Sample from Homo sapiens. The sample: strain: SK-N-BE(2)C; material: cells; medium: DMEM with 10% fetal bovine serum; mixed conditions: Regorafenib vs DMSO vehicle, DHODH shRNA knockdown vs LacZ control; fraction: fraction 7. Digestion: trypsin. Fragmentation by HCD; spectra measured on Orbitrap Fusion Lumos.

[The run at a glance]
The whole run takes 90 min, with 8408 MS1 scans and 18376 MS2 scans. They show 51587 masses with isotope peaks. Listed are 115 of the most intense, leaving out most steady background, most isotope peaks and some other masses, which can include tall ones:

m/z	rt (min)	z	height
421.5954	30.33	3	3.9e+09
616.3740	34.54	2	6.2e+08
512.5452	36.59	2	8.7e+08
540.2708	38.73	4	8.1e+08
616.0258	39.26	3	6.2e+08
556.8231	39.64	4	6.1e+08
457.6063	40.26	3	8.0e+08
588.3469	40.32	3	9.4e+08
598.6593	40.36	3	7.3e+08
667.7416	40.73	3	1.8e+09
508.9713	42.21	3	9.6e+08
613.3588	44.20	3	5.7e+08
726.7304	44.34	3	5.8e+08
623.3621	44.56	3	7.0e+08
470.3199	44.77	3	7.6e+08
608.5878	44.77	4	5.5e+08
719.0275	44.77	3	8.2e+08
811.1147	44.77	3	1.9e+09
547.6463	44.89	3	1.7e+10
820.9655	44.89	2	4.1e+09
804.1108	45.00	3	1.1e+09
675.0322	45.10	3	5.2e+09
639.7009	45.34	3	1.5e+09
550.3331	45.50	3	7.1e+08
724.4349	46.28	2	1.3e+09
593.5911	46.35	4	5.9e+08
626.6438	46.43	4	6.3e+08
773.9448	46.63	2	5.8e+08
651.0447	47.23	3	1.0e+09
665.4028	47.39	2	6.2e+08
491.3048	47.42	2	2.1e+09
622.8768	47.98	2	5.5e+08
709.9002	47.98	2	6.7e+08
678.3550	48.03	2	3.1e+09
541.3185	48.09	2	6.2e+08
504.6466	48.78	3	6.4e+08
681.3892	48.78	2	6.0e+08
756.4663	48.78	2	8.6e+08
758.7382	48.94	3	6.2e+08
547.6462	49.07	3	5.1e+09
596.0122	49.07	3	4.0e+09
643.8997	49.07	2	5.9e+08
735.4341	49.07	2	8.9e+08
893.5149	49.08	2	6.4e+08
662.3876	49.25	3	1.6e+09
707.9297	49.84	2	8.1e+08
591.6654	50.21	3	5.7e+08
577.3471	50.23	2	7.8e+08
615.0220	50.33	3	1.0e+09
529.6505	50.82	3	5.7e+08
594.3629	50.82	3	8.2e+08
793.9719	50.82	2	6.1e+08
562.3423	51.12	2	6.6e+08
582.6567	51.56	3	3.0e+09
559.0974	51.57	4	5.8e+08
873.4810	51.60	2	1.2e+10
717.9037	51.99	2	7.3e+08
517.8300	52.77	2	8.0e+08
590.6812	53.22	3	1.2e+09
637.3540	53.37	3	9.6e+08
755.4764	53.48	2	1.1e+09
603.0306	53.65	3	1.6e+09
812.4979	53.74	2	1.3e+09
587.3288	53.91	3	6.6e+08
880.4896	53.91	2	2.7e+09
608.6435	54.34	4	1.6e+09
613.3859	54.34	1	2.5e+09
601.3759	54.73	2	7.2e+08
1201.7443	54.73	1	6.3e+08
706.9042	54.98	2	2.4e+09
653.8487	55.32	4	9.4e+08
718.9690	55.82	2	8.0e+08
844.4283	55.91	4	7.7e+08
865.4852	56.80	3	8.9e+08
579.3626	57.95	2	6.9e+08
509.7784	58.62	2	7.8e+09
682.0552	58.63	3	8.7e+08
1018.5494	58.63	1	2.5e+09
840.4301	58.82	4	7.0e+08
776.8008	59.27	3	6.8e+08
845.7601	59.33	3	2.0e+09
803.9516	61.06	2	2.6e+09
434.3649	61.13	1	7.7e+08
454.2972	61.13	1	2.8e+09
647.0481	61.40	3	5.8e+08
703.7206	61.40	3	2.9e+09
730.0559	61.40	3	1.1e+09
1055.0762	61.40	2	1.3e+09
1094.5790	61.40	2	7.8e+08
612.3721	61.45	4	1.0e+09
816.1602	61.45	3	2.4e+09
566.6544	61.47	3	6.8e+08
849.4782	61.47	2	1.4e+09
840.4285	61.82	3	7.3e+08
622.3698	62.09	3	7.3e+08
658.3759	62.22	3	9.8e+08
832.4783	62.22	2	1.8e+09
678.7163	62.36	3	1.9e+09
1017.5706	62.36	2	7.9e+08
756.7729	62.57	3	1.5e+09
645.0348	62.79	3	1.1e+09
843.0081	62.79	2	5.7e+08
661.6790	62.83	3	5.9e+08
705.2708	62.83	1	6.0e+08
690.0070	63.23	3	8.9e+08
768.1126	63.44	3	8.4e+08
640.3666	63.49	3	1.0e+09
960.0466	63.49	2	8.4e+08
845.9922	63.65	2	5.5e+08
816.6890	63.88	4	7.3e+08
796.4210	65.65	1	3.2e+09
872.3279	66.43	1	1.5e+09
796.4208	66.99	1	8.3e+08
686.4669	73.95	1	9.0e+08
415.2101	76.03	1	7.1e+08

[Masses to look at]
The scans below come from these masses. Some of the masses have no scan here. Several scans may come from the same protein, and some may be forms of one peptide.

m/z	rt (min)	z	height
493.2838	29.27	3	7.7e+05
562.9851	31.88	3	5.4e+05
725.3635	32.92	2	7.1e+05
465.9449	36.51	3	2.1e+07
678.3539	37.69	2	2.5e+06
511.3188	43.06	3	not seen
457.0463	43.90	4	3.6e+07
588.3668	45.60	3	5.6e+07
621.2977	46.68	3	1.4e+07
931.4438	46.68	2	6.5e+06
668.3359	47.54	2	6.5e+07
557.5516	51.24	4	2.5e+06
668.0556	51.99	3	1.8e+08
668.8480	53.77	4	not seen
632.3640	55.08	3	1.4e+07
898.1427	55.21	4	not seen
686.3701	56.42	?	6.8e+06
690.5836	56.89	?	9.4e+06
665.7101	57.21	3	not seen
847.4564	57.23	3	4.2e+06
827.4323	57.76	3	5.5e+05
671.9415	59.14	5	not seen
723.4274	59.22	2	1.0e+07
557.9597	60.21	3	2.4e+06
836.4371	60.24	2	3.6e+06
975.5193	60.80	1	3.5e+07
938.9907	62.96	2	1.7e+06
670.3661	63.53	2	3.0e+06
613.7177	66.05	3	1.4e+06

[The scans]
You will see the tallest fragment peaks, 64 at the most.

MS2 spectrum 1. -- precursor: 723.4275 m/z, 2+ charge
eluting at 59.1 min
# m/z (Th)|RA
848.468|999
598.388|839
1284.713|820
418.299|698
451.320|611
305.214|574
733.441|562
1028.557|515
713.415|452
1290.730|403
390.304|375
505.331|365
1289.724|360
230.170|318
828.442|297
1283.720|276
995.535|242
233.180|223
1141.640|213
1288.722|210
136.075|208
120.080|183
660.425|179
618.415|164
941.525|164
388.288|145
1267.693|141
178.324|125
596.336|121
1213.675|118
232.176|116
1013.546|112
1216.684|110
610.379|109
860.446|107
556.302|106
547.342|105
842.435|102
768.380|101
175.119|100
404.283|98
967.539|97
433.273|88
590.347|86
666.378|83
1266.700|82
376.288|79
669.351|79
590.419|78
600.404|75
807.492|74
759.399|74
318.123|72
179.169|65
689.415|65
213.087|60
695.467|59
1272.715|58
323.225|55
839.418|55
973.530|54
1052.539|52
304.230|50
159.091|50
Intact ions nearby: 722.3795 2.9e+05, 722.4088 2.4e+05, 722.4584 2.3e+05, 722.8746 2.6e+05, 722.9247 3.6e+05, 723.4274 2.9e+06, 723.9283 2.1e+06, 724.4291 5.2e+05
Putative peptide: [TMTpro]-LSLDDFK[TMTpro]
Certainty: 99%
Annotation: 848.47 [b5], 598.39 [y2], 418.30 [b1], 451.32 [y1], 305.21 [intact tag], 733.44 [b4], 1028.56 [y6], 713.42 [y3], 390.30 [a1], 505.33 [b2], 828.44 [y4], 995.54 [b6], 120.08 [immonium F], 618.42 [b3], 941.53 [y5], 967.54 [a6], 590.42 [a3], 600.40 [b3-H2O]

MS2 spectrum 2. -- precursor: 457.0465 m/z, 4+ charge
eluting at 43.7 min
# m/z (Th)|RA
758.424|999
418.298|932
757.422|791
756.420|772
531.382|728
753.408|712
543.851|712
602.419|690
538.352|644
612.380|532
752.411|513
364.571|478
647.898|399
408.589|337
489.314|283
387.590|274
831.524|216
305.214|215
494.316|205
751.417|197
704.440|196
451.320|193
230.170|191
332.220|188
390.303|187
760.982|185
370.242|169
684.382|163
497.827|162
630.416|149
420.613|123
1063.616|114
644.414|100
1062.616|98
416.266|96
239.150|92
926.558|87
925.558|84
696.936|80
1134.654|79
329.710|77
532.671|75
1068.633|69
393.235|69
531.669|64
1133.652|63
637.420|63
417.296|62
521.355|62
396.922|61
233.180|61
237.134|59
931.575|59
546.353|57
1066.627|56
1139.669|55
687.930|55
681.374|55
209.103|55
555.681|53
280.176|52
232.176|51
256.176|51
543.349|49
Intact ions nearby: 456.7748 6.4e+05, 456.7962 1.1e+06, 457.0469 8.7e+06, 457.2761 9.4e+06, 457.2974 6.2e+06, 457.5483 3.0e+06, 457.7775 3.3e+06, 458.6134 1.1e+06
Putative peptide: [TMTpro]-LLAHVRPPVSK[TMTpro]
Certainty: 99%
Annotation: 418.30 [b1], 531.38 [b2], 543.85 [y7++], 602.42 [b3], 538.35 [y2], 612.38 [y8++], 364.57 [b7+++], 647.90 [y9++], 408.59 [y8+++], 489.31 [b6-NH3++], 831.52 [y5], 305.21 [intact tag], 494.32 [y6++], 704.44 [y10++], 451.32 [y1], 332.22 [b6+++], 390.30 [a1], 370.24 [b4++], 497.83 [b6++], 644.41 [b9++], 416.27 [y5++], 393.24 [internal-HVR], 637.42 [y3], 396.92 [b8+++], 237.13 [internal-HV], 546.35 [b7++], 687.93 [b10++], 209.10 [internal-AH], 256.18 [internal-VR]

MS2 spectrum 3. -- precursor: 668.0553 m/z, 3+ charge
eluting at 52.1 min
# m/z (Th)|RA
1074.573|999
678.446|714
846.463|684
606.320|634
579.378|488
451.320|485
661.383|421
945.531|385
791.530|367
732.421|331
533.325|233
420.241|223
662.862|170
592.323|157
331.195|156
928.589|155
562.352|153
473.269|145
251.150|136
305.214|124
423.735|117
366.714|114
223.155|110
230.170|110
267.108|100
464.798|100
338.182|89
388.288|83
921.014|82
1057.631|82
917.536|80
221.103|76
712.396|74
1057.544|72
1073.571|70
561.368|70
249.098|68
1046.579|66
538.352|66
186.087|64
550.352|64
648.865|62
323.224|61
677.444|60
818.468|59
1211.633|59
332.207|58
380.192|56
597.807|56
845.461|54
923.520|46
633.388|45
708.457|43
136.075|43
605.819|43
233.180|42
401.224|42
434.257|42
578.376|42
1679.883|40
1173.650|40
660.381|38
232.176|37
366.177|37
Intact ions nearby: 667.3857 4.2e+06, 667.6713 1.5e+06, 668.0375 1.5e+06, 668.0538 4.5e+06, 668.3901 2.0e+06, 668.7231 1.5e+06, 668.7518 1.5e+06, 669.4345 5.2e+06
Putative peptide: [TMTpro]-DLQANVEHLVQK[TMTpro]
Certainty: 99%
Annotation: 1074.57 [b7], 678.45 [y3], 846.46 [b5], 606.32 [b8++], 579.38 [y2], 451.32 [y1], 661.38 [b3], 945.53 [b6], 791.53 [y4], 732.42 [b4], 533.33 [b2], 420.24 [b1], 662.86 [b9++], 928.59 [y5], 562.35 [y2-NH3], 251.15 [internal-HL], 305.21 [intact tag], 223.16 [internal-HL-CO], 267.11 [internal-EH], 464.80 [y5++], 1057.63 [y6], 917.54 [a6], 712.40 [b10++], 1057.54 [b7-NH3], 561.37 [y2-H2O], 249.10 [internal-EH-H2O], 1046.58 [a7], 186.09 [internal-AN], 818.47 [a5], 1211.63 [b8], 380.19 [internal-EHL], 597.81 [b8-NH3++], 633.39 [a3], 366.18 [internal-VEH]

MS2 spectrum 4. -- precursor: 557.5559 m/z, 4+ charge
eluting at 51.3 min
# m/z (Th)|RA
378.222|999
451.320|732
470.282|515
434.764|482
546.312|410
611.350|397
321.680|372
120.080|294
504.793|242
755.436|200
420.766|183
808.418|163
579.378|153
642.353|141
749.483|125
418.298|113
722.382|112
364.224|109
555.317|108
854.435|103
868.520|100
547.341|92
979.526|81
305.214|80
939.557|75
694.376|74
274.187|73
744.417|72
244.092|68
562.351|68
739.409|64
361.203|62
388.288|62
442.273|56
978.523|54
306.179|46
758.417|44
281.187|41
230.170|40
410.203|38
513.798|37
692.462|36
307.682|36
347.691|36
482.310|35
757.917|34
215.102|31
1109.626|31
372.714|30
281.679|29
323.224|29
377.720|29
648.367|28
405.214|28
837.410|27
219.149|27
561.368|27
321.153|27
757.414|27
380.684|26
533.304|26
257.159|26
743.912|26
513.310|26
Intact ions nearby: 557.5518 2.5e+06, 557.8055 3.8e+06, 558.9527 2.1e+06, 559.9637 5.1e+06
Putative peptide: [TMTpro]-HAELIASTFVDQC[Carbamidomethyl]K[TMTpro]
Certainty: 99%
Annotation: 378.22 [b4++], 451.32 [y1], 470.28 [b6++], 434.76 [b5++], 611.35 [y2], 321.68 [b3++], 120.08 [immonium F], 504.79 [b7-H2O++], 755.44 [b4], 642.35 [b3], 722.38 [y3-NH3], 555.32 [b8-H2O++], 854.44 [y4], 868.52 [b5], 305.21 [intact tag], 939.56 [b6], 244.09 [internal-DQ], 739.41 [y3], 442.27 [b1], 306.18 [y2++], 513.80 [b7++], 215.10 [internal-VD], 1109.63 [b8-H2O], 837.41 [y4-NH3], 257.16 [b2++], 513.31 [b2]

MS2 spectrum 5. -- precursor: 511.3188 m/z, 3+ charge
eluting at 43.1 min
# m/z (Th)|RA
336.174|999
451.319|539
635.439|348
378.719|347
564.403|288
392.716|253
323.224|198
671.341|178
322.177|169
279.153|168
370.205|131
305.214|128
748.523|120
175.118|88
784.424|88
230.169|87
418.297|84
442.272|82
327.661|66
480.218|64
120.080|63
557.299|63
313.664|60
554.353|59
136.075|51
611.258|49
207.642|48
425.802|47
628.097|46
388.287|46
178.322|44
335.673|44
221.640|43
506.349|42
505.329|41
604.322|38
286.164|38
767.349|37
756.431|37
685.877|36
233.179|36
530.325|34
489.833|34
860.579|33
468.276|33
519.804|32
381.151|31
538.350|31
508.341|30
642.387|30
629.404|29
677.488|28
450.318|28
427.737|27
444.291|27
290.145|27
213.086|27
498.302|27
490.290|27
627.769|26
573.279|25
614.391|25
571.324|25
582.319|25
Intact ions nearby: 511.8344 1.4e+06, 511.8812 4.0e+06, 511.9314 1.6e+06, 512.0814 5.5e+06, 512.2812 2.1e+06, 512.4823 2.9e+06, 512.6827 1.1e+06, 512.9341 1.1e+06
Putative peptide: [TMTpro]-HDNIIAIK[TMTpro]
Certainty: 99%
Annotation: 336.17 [b3++], 451.32 [y1], 635.44 [y3], 564.40 [y2], 392.72 [b4++], 671.34 [b3], 279.15 [b2++], 305.21 [intact tag], 748.52 [y4], 784.42 [b4], 442.27 [b1], 327.66 [b3-NH3++], 557.30 [b2], 221.64 [b1++], 756.43 [a4]

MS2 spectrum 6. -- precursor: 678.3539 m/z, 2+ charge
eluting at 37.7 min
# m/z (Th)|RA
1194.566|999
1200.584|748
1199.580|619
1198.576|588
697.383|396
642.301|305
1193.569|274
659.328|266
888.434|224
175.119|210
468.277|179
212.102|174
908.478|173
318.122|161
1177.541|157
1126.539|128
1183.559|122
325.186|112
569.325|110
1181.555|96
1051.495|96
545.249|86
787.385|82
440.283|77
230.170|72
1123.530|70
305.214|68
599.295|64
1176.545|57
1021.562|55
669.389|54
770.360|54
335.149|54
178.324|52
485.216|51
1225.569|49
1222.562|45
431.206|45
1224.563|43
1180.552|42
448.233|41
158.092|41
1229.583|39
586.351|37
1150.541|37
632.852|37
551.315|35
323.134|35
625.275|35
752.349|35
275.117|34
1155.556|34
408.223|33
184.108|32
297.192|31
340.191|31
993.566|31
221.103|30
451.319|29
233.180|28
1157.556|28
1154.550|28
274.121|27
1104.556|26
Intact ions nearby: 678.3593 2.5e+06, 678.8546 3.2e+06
Putative peptide: [TMTpro]-YTQPNIC[Carbamidomethyl]R
Certainty: 99%
Annotation: 697.38 [b3], 642.30 [y5-NH3], 659.33 [y5], 888.43 [y7], 175.12 [y1], 468.28 [b1], 908.48 [b5], 318.12 [y2-NH3], 325.19 [internal-PNI], 569.33 [b2], 545.25 [y4-NH3], 787.39 [y6], 440.28 [a1], 305.21 [intact tag], 1021.56 [b6], 669.39 [a3], 770.36 [y6-NH3], 335.15 [y2], 485.22 [internal-PNIC[Carbamidomethyl]], 431.21 [y3-NH3], 448.23 [y3], 158.09 [y1-NH3], 551.32 [b2-H2O], 993.57 [a6]

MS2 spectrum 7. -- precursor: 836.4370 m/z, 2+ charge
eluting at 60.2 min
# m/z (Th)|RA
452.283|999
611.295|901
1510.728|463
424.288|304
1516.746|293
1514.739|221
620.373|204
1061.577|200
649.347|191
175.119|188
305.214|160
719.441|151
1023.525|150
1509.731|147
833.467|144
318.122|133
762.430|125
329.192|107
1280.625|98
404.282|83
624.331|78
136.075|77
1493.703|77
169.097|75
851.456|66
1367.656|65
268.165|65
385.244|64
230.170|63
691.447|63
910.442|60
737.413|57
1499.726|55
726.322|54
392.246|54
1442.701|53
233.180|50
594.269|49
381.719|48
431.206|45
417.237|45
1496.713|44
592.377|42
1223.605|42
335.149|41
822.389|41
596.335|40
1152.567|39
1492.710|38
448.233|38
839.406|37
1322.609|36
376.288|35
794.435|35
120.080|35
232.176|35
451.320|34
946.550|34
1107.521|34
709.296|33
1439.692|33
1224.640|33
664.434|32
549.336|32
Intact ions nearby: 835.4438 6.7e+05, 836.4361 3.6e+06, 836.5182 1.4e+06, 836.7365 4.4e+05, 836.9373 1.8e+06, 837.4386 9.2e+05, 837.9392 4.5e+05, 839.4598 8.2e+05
Putative peptide: [TMTpro]-SGAELALDYLC[Carbamidomethyl]R
Certainty: 99%
Annotation: 611.30 [y4], 1061.58 [b8], 649.35 [b4], 175.12 [y1], 305.21 [intact tag], 1023.53 [y8], 833.47 [b6], 318.12 [y2-NH3], 762.43 [b5], 1280.63 [y11], 136.08 [immonium Y], 910.44 [y7], 726.32 [y5], 392.25 [b1], 594.27 [y4-NH3], 431.21 [y3-NH3], 1223.61 [y10], 335.15 [y2], 1152.57 [y9], 448.23 [y3], 839.41 [y6], 946.55 [b7], 709.30 [y5-NH3], 1224.64 [b9]

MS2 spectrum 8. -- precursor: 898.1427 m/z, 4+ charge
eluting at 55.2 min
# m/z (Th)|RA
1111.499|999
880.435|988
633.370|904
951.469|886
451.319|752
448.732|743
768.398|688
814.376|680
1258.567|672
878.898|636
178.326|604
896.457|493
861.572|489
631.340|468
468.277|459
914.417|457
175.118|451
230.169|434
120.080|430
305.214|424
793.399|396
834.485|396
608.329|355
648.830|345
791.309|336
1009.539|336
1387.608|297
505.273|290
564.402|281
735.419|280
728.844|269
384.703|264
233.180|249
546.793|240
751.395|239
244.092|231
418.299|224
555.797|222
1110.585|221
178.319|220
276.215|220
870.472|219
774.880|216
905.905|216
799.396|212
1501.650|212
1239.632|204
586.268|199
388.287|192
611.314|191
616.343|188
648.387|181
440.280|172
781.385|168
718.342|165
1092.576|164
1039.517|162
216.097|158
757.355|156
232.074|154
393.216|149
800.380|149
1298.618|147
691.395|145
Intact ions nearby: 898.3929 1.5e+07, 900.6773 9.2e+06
Putative peptide: [TMTpro]-YYHQLTEGC[Carbamidomethyl]GNEAC[Carbamidomethyl]TNEFC[Carbamidomethyl]ASC[Carbamidomethyl]PTFLR
Certainty: 99%
Annotation: 1111.50 [y9], 880.44 [y7], 633.37 [y5], 951.47 [y8], 448.73 [b4++], 768.40 [b3], 814.38 [b11++], 1258.57 [y10], 878.90 [b12++], 896.46 [b4], 631.34 [b2], 468.28 [b1], 914.42 [b13++], 175.12 [y1], 120.08 [immonium F], 305.21 [intact tag], 793.40 [y6], 648.83 [b8++], 1009.54 [b5], 1387.61 [y11], 505.27 [b5++], 728.84 [b9++], 384.70 [b3++], 546.79 [b6-H2O++], 244.09 [internal-NE], 555.80 [b6++], 1110.59 [b6], 905.91 [b13-NH3++], 1501.65 [y12], 1239.63 [b7], 611.31 [b7-H2O++], 616.34 [y5-NH3], 440.28 [a1], 1092.58 [b6-H2O], 216.10 [internal-TN], 757.36 [b10++], 232.07 [internal-AC[Carbamidomethyl]]

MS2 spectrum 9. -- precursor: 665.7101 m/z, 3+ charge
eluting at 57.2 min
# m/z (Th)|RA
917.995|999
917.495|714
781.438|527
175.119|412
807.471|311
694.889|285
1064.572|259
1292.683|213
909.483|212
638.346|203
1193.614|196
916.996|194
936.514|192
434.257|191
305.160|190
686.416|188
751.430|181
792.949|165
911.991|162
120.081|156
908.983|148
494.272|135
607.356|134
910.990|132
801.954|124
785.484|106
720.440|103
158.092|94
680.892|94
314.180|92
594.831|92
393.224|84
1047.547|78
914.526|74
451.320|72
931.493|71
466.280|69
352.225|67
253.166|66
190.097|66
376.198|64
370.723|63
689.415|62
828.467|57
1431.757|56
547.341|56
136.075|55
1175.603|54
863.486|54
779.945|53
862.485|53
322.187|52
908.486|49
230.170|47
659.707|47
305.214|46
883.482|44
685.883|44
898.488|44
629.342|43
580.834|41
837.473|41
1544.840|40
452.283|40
Putative peptide: [TMTpro]-ELRVEQESLLTAFR
Certainty: 99%
Annotation: 781.44 [y13++], 175.12 [y1], 807.47 [y7], 694.89 [b9++], 1064.57 [y9], 1292.68 [y11], 638.35 [b8++], 1193.61 [y10], 936.51 [y8], 434.26 [b1], 305.16 [y2-NH3], 686.42 [b3-NH3], 751.43 [b10++], 792.95 [b11-H2O++], 120.08 [immonium F], 494.27 [y4], 607.36 [y5], 801.95 [b11++], 785.48 [b4-NH3], 720.44 [y6], 158.09 [y1-NH3], 594.83 [b7++], 393.22 [y3], 1047.55 [y9-NH3], 914.53 [b5-NH3], 466.28 [b5++], 352.23 [b3++], 376.20 [y3-NH3], 828.47 [b12-H2O++], 1431.76 [y12-NH3], 547.34 [b2], 1175.60 [y10-H2O], 322.19 [y2], 659.71 [precursor-H2O+++], 305.21 [intact tag], 685.88 [b9-H2O++], 629.34 [b8-H2O++], 837.47 [b12++], 1544.84 [y13-NH3]

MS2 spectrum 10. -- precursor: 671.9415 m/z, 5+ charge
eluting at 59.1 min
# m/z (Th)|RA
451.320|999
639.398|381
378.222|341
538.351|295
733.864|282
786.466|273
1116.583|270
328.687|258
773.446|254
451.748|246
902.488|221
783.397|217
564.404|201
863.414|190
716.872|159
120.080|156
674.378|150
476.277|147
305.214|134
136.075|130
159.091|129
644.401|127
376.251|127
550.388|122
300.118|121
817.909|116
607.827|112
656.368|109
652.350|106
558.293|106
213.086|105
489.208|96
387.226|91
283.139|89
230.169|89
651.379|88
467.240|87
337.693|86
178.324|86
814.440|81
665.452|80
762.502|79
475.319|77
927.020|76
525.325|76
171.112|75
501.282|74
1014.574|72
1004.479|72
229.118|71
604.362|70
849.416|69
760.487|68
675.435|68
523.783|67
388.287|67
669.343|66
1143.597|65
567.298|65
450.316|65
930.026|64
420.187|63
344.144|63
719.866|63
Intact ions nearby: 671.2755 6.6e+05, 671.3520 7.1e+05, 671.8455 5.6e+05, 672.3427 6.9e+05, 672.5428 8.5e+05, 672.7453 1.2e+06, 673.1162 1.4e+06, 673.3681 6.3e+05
Putative peptide: [TMTpro]-AFQYVETHGEVC[Carbamidomethyl]PANWTPDSPTIK[TMTpro]
Certainty: 99%
Annotation: 451.32 [y1], 733.86 [b10++], 783.40 [b11++], 564.40 [y2], 863.41 [b12++], 120.08 [immonium F], 305.21 [intact tag], 136.08 [immonium Y], 159.09 [immonium W], 376.25 [b1], 300.12 [internal-PDS], 283.14 [internal-PAN], 651.38 [b3], 814.44 [b4], 665.45 [y3], 762.50 [y4], 1004.48 [b15++], 669.34 [b9++], 1143.60 [b7]

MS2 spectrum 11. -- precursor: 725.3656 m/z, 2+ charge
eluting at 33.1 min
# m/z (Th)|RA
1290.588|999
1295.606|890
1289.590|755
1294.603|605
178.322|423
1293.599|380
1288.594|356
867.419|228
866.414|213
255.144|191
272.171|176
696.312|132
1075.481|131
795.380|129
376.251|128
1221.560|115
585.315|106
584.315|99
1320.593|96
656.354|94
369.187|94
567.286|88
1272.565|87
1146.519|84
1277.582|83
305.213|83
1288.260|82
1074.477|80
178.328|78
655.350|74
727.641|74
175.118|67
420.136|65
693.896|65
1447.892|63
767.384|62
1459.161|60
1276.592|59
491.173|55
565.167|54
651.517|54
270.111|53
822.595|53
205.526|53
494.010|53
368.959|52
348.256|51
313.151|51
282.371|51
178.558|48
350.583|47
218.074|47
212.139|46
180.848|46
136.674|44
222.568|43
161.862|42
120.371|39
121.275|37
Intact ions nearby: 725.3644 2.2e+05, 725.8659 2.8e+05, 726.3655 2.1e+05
Putative peptide: [TMTpro]-AC[Carbamidomethyl]C[Carbamidomethyl]VAPTNPR
Certainty: 99%
Annotation: 867.42 [b5 isotope], 866.41 [b5], 255.14 [y2-NH3], 272.17 [y2], 696.31 [b3], 795.38 [b4], 376.25 [b1], 584.32 [y5], 369.19 [y3-NH3], 567.29 [y5-NH3], 305.21 [intact tag], 1074.48 [y9], 655.35 [y6], 175.12 [y1], 767.38 [a4], 348.26 [a1]

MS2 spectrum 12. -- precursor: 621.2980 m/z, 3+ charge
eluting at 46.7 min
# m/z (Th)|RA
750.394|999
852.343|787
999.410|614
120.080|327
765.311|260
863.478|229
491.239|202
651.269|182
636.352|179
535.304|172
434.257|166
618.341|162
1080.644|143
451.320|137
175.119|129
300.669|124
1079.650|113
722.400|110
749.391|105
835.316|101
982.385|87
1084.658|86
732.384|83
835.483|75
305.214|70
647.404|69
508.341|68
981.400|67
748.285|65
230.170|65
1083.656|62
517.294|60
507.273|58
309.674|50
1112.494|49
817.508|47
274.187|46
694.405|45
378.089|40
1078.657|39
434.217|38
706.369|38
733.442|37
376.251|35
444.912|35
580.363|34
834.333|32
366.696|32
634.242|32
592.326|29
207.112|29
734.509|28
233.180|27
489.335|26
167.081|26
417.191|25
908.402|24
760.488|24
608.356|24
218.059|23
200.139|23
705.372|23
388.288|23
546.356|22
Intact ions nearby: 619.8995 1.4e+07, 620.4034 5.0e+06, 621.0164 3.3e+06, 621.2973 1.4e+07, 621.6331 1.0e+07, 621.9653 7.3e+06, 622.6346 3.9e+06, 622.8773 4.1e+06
Putative peptide: [TMTpro]-ETTNIFSNC[Carbamidomethyl]GC[Carbamidomethyl]VR
Certainty: 99%
Annotation: 750.39 [b4], 852.34 [y7], 999.41 [y8], 120.08 [immonium F], 765.31 [y6], 863.48 [b5], 491.24 [y4], 651.27 [y5], 636.35 [b3], 535.30 [b2], 434.26 [b1], 618.34 [b3-H2O], 175.12 [y1], 722.40 [a4], 835.32 [y7-NH3], 982.39 [y8-NH3], 732.38 [b4-H2O], 835.48 [a5], 305.21 [intact tag], 981.40 [y8-H2O], 748.29 [y6-NH3], 517.29 [b2-H2O], 1112.49 [y9], 274.19 [y2], 378.09 [internal-C[Carbamidomethyl]GC[Carbamidomethyl]], 434.22 [y3], 834.33 [y7-H2O], 634.24 [y5-NH3], 417.19 [y3-NH3], 608.36 [a3], 218.06 [internal-C[Carbamidomethyl]G]

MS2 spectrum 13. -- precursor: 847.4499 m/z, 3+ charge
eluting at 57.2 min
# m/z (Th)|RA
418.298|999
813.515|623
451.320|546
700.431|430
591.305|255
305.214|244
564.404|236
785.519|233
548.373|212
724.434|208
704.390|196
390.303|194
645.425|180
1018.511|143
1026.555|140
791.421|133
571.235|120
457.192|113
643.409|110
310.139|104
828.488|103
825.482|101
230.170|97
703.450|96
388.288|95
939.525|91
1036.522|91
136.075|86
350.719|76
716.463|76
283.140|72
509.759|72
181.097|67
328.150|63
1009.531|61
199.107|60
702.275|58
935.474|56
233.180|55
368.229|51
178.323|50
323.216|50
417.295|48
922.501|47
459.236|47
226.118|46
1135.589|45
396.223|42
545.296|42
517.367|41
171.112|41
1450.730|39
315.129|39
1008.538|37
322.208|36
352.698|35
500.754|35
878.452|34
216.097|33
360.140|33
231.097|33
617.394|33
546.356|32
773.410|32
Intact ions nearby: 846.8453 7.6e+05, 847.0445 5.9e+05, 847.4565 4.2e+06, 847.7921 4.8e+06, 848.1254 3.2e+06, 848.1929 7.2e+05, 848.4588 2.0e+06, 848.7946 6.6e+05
Putative peptide: unassigned

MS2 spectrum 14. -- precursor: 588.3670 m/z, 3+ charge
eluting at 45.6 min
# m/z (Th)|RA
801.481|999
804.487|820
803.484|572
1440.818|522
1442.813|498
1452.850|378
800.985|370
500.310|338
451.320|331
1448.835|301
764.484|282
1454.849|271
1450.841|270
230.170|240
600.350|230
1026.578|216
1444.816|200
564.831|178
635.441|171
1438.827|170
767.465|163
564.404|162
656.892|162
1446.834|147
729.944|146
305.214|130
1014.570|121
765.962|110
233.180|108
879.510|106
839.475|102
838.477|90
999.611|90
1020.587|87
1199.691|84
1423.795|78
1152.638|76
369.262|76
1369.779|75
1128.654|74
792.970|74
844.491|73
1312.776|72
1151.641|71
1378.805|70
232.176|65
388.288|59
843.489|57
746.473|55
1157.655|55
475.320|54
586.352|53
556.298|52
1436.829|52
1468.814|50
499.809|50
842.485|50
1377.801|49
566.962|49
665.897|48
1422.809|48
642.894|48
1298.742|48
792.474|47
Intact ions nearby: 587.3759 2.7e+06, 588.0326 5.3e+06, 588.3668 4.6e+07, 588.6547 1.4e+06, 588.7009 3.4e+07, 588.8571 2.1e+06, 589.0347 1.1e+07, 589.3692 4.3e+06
Putative peptide: [TMTpro]-K[TMTpro]FDEALK[TMTpro]
Certainty: 99%
Annotation: 500.31 [b3++], 451.32 [y1], 764.48 [y4], 600.35 [b5++], 1026.58 [y6], 564.83 [b4++], 635.44 [y3], 564.40 [y2], 656.89 [b6++], 305.21 [intact tag], 879.51 [y5], 999.61 [b3], 1199.69 [b5], 369.26 [b1++], 1128.65 [b4], 1312.78 [b6], 746.47 [y4-H2O]

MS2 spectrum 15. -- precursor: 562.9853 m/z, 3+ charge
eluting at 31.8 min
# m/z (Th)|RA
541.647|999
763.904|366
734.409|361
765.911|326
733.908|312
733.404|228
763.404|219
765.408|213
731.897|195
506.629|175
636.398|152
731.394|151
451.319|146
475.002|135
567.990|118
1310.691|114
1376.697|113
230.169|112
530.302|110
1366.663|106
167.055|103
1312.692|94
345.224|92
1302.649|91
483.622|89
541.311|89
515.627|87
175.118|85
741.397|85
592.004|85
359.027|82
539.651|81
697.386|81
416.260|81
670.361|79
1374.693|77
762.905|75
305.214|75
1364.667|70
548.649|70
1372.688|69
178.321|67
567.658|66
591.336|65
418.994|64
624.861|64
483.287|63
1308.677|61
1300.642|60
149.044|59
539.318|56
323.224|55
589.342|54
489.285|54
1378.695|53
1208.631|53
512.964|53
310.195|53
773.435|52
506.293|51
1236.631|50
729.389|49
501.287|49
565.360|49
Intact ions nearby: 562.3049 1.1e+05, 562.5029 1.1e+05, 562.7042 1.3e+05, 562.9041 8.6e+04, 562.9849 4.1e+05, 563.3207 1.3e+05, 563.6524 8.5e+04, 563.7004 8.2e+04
Putative peptide: [TMTpro]-RSC[Carbamidomethyl]TLEGGAK[TMTpro]
Certainty: 60%
Annotation: 636.40 [y4], 451.32 [y1], 305.21 [intact tag], 1208.63 [y9-H2O], 310.20 [y4-NH3++], 1236.63 [b9]

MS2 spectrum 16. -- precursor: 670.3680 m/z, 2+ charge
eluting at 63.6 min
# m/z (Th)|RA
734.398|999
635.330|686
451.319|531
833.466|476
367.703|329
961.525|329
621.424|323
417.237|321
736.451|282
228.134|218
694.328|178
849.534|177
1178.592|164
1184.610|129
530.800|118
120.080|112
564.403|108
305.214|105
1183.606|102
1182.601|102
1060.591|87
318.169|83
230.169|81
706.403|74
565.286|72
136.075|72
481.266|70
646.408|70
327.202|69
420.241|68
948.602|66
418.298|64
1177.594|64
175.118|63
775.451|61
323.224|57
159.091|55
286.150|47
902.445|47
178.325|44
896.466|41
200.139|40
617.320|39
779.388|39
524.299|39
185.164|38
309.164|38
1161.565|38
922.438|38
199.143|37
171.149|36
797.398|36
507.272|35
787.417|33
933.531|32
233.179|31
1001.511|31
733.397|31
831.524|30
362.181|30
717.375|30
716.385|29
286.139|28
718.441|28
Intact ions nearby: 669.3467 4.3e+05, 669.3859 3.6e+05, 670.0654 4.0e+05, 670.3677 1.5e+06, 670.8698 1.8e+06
Putative peptide: [TMTpro]-ILDEWFGR
Certainty: 90%
Annotation: 961.53 [b5], 694.33 [y5], 120.08 [immonium F], 305.21 [intact tag], 565.29 [y4], 646.41 [b3], 418.30 [b1], 175.12 [y1], 775.45 [b4], 159.09 [immonium W], 922.44 [y7], 933.53 [a5], 362.18 [y3-NH3]
Likely also present: [TMTpro]-EFESVLVDAFSHVAR (3+), giving 716.39 [y6], 787.42 [y7], 797.40 [b4], 896.47 [b5], 902.45 [y8], 1001.51 [y9]

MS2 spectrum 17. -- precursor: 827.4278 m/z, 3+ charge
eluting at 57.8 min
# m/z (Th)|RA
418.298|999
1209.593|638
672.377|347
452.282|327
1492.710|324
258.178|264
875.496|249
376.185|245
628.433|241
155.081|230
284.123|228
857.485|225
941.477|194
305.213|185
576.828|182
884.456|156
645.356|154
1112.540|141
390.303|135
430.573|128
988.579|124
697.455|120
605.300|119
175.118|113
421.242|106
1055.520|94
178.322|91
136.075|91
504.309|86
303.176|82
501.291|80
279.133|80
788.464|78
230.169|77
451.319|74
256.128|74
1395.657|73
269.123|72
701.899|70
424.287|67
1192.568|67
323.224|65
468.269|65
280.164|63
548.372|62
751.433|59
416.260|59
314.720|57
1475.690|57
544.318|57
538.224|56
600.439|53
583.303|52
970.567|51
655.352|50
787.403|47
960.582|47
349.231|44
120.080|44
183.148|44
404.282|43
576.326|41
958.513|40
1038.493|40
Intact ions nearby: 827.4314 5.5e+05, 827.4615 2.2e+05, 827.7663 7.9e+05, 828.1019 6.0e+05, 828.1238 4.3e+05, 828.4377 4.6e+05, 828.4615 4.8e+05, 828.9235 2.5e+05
Putative peptide: [TMTpro]-LPLC[Carbamidomethyl]SLPGEPGNGPDQQLQR
Certainty: 90%
Annotation: 418.30 [b1], 1209.59 [y11], 672.38 [y5], 1492.71 [y14], 875.50 [b5], 628.43 [b3], 155.08 [internal-PG], 284.12 [internal-PGE], 857.49 [b5-H2O], 941.48 [y8], 305.21 [intact tag], 884.46 [y7], 1112.54 [y10], 390.30 [a1], 988.58 [b6], 605.30 [y11++], 175.12 [y1], 1055.52 [y9], 303.18 [y2], 788.46 [b4], 1395.66 [y13], 269.12 [internal-PGN], 1192.57 [y11-NH3], 416.26 [y3], 1475.69 [y14-NH3], 544.32 [y4], 538.22 [internal-PGNGPD], 600.44 [a3], 970.57 [b6-H2O], 655.35 [y5-NH3], 787.40 [y6], 960.58 [a6], 1038.49 [y9-NH3]

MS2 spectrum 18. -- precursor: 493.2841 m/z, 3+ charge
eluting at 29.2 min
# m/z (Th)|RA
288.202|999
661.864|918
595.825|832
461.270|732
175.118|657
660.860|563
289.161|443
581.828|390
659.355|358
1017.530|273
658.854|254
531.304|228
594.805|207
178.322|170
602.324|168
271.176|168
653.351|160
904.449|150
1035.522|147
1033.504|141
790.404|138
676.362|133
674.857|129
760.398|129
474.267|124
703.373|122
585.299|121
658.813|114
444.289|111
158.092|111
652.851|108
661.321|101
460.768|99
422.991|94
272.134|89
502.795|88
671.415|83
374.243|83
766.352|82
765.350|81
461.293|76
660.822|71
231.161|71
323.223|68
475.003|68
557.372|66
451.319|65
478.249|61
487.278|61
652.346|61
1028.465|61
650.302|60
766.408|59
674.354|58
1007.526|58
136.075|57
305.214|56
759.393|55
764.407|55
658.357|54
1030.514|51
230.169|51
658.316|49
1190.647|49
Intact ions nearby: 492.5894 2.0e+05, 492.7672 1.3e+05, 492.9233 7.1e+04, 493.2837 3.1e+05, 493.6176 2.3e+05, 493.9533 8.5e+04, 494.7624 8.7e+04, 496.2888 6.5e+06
Putative peptide: [TMTpro]-RLNSTQGEIR
Certainty: 99%
Annotation: 288.20 [y2], 595.83 [b8++], 175.12 [y1], 1017.53 [y9], 531.30 [b7++], 602.32 [y5], 271.18 [y2-NH3], 904.45 [y8], 790.40 [y7], 474.27 [y4], 703.37 [y6], 585.30 [y5-NH3], 158.09 [y1-NH3], 502.80 [b6++], 671.42 [b3-NH3], 231.16 [b1++], 557.37 [b2-NH3], 487.28 [precursor-H2O+++], 305.21 [intact tag], 1190.65 [b8]

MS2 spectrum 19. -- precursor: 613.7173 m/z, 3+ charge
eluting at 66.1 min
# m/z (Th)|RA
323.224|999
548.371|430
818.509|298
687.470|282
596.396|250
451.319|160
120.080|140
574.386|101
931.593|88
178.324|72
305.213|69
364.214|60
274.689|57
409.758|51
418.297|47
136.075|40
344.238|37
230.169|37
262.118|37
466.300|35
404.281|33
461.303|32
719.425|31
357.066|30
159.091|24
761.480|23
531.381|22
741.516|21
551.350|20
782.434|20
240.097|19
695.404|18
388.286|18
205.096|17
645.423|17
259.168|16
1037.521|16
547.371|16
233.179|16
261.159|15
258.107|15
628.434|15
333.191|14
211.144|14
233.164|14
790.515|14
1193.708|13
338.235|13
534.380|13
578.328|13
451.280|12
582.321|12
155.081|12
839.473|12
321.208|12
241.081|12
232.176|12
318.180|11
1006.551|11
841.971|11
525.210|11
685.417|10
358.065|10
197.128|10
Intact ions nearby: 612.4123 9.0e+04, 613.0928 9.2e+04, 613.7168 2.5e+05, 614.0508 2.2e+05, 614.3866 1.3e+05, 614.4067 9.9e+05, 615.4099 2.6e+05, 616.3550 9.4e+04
Putative peptide: [TMTpro]-GVLLMLFGGVPK[TMTpro]
Certainty: 99%
Annotation: 548.37 [y2], 818.51 [b5], 687.47 [b4], 451.32 [y1], 120.08 [immonium F], 574.39 [b3], 931.59 [b6], 305.21 [intact tag], 274.69 [y2++], 262.12 [internal-FGG], 461.30 [b2], 761.48 [y5], 205.10 [internal-FG], 261.16 [internal-LF], 233.16 [internal-LF-CO], 790.52 [a5], 318.18 [internal-LFG], 197.13 [internal-VP]

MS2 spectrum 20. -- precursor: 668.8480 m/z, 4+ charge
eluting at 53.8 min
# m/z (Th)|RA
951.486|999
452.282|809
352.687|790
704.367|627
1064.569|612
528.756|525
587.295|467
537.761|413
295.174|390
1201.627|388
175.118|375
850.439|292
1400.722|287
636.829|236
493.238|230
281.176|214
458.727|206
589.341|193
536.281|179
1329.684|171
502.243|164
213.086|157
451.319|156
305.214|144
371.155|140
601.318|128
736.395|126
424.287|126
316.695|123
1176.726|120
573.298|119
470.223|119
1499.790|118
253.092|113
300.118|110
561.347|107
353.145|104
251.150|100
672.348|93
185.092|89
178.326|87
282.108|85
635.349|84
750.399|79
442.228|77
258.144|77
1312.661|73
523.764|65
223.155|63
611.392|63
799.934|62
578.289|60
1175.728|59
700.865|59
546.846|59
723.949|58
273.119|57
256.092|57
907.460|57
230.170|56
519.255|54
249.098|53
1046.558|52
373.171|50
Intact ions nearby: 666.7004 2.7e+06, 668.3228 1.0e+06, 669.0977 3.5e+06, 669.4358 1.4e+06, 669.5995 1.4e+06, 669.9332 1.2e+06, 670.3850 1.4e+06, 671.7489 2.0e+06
Putative peptide: [TMTpro]-FHDPDSAVVAQHLTNTVFVDR
Certainty: 99%
Annotation: 951.49 [y8], 452.28 [b1], 352.69 [b3++], 704.37 [b3], 1064.57 [y9], 528.76 [b7-H2O++], 587.30 [b8++], 537.76 [b7++], 295.17 [b2++], 1201.63 [y10], 175.12 [y1], 850.44 [y7], 1400.72 [y12], 636.83 [b9++], 493.24 [b6-H2O++], 458.73 [b5++], 589.34 [b2], 536.28 [y4], 1329.68 [y11], 502.24 [b6++], 213.09 [internal-DP], 305.21 [intact tag], 371.16 [internal-PDSA], 601.32 [y10++], 736.40 [y6], 424.29 [a1], 470.22 [internal-PDSAV], 1499.79 [y13], 253.09 [internal-HD], 300.12 [internal-PDS], 561.35 [a2], 251.15 [internal-HL], 672.35 [b10++], 185.09 [internal-DP-CO], 282.11 [internal-PDS-H2O], 635.35 [y5], 750.40 [y13++], 258.14 [internal-SAV], 1312.66 [y11-NH3], 223.16 [internal-HL-CO], 799.93 [y14++], 578.29 [b8-H2O++], 700.87 [y12++], 273.12 [y2-NH3], 519.26 [y4-NH3], 1046.56 [y9-H2O], 373.17 [internal-DSAV]

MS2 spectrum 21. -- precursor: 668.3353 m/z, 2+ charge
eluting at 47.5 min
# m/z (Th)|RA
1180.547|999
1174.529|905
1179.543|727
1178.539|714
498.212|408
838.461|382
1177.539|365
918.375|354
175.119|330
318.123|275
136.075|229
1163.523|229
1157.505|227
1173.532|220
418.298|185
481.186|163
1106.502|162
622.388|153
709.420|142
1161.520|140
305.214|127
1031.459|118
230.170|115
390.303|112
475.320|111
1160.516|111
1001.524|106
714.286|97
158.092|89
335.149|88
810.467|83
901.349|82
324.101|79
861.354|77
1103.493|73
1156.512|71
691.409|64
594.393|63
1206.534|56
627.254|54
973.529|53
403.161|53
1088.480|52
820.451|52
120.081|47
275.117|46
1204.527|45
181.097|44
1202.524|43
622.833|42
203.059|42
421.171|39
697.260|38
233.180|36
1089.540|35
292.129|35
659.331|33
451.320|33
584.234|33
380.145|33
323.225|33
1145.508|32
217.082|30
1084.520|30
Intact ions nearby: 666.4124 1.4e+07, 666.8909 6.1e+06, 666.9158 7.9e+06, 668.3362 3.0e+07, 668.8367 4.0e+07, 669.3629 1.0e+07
Putative peptide: [TMTpro]-LGFSEYC[Carbamidomethyl]R
Certainty: 99%
Annotation: 498.21 [y3], 838.46 [b5], 918.38 [y7], 175.12 [y1], 318.12 [y2-NH3], 136.08 [immonium Y], 418.30 [b1], 481.19 [y3-NH3], 622.39 [b3], 709.42 [b4], 305.21 [intact tag], 390.30 [a1], 475.32 [b2], 1001.52 [b6], 714.29 [y5], 158.09 [y1-NH3], 335.15 [y2], 810.47 [a5], 901.35 [y7-NH3], 861.35 [y6], 691.41 [b4-H2O], 594.39 [a3], 627.25 [y4], 973.53 [a6], 820.45 [b5-H2O], 120.08 [immonium F], 421.17 [internal-GFSE], 697.26 [y5-NH3], 292.13 [internal-GFS], 659.33 [precursor-H2O++], 380.15 [internal-SEY]

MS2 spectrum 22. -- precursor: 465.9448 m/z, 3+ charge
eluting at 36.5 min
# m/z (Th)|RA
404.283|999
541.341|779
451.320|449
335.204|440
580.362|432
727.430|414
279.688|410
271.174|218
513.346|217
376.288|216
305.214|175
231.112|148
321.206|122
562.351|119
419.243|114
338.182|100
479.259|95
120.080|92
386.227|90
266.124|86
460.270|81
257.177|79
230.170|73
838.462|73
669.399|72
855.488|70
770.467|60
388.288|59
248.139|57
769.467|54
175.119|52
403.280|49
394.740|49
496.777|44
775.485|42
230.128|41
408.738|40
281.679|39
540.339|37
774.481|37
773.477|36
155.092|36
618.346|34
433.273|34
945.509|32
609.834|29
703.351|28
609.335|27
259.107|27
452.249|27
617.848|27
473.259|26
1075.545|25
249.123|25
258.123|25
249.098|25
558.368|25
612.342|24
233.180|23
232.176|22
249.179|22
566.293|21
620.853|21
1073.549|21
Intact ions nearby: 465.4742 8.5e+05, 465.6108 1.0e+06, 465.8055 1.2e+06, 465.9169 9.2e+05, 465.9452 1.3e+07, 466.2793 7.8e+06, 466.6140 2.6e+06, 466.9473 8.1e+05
Putative peptide: [TMTpro]-VHSYPGK[TMTpro]
Certainty: 55%
Annotation: 404.28 [b1], 541.34 [b2], 451.32 [y1], 271.17 [b2++], 513.35 [a2], 376.29 [a1], 305.21 [intact tag], 419.24 [y5-H2O++], 460.27 [precursor-NH3+++], 838.46 [y5-NH3], 855.49 [y5], 496.78 [y6++], 945.51 [b6], 473.26 [b6++]

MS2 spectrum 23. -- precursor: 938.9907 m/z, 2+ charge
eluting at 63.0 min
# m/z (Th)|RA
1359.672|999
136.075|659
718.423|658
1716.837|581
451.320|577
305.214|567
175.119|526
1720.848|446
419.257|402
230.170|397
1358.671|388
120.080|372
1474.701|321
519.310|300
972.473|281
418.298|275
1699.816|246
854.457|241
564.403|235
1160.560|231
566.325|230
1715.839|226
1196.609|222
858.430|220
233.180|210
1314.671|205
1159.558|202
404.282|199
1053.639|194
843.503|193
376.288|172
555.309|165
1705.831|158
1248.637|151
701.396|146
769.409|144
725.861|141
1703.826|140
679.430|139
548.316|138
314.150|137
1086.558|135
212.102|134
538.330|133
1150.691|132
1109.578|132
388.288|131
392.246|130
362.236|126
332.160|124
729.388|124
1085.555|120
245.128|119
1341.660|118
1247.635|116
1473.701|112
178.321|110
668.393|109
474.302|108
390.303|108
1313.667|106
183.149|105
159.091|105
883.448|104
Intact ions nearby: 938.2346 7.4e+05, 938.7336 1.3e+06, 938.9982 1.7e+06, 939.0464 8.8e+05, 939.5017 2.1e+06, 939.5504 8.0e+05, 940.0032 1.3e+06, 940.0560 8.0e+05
Putative peptide: [TMTpro]-VDYSGGFEPFSVLR
Certainty: 99%
Annotation: 136.08 [immonium Y], 718.42 [y6], 305.21 [intact tag], 175.12 [y1], 1358.67 [y12], 120.08 [immonium F], 519.31 [b2], 1160.56 [b8 isotope], 1159.56 [b8], 404.28 [b1], 376.29 [a1], 701.40 [y6-NH3], 769.41 [b4], 314.15 [internal-PFS-H2O], 332.16 [internal-PFS], 1473.70 [y13], 474.30 [y4], 883.45 [b6]

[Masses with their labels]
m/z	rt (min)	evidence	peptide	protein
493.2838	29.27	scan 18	[TMTpro]-RLNSTQGEIR	RERE
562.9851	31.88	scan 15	[TMTpro]-RSC[Carbamidomethyl]TLEGGAK[TMTpro] (uncertain)	RERE, if the peptide is right
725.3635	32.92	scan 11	[TMTpro]-AC[Carbamidomethyl]C[Carbamidomethyl]VAPTNPR	MCM6
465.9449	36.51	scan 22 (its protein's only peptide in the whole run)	[TMTpro]-VHSYPGK[TMTpro] (uncertain)	TEX15, if the peptide is right (rests on one peptide)
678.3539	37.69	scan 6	[TMTpro]-YTQPNIC[Carbamidomethyl]R	MCM6
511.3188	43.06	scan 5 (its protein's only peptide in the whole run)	[TMTpro]-HDNIIAIK[TMTpro]	MAPK7 (rests on one peptide)
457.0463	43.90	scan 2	[TMTpro]-LLAHVRPPVSK[TMTpro]	PFKM
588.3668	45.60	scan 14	[TMTpro]-K[TMTpro]FDEALK[TMTpro]	PFKM
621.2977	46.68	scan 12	[TMTpro]-ETTNIFSNC[Carbamidomethyl]GC[Carbamidomethyl]VR	ATXN10
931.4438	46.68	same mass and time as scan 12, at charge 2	[TMTpro]-ETTNIFSNC[Carbamidomethyl]GC[Carbamidomethyl]VR	ATXN10
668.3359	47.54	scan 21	[TMTpro]-LGFSEYC[Carbamidomethyl]R	MCM6
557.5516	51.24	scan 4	[TMTpro]-HAELIASTFVDQC[Carbamidomethyl]K[TMTpro]	ATXN10
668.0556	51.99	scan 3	[TMTpro]-DLQANVEHLVQK[TMTpro]	PFKM
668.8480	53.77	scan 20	[TMTpro]-FHDPDSAVVAQHLTNTVFVDR	SRSF11
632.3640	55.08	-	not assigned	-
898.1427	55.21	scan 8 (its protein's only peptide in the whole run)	[TMTpro]-YYHQLTEGC[Carbamidomethyl]GNEAC[Carbamidomethyl]TNEFC[Carbamidomethyl]ASC[Carbamidomethyl]PTFLR	UBE3A (rests on one peptide)
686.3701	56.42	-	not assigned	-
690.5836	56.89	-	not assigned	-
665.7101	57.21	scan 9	[TMTpro]-ELRVEQESLLTAFR	ATXN10
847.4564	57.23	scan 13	not assigned	-
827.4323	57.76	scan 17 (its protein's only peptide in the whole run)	[TMTpro]-LPLC[Carbamidomethyl]SLPGEPGNGPDQQLQR	ATXN7L3B (rests on one peptide)
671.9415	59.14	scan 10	[TMTpro]-AFQYVETHGEVC[Carbamidomethyl]PANWTPDSPTIK[TMTpro]	PRDX3
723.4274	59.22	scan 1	[TMTpro]-LSLDDFK[TMTpro]	PRDX3
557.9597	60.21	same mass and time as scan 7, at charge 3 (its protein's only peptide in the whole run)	[TMTpro]-SGAELALDYLC[Carbamidomethyl]R	CHLSN (rests on one peptide)
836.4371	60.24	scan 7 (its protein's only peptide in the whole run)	[TMTpro]-SGAELALDYLC[Carbamidomethyl]R	CHLSN (rests on one peptide)
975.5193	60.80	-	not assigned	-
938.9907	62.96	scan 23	[TMTpro]-VDYSGGFEPFSVLR	MRE11
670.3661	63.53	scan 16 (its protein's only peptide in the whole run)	[TMTpro]-ILDEWFGR	DIS3L2 (rests on one peptide)
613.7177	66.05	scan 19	[TMTpro]-GVLLMLFGGVPK[TMTpro]	MCM6

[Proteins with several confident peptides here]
- Scans 1 and 10: 2 peptides of Thioredoxin-dependent peroxide reductase, mitochondrial (PRDX3, P30048). These scans cover residues 85-91 and 218-241 of its 256 residues.
- Scans 2, 3 and 14: 3 peptides of ATP-dependent 6-phosphofructokinase, muscle type (PFKM, P08237). These scans cover residues 366-372, 387-397 and 604-615 of its 780 residues.
- Scans 4, 9 and 12: 3 peptides of Ataxin-10 (ATXN10, Q9UBB4). These scans cover residues 120-133, 271-284 and 346-358 of its 475 residues.
- Scans 6, 11, 19 and 21: 4 peptides of DNA replication licensing factor MCM6 (MCM6, Q14566). These scans cover residues 174-181, 300-309, 367-378 and 715-722 of its 821 residues.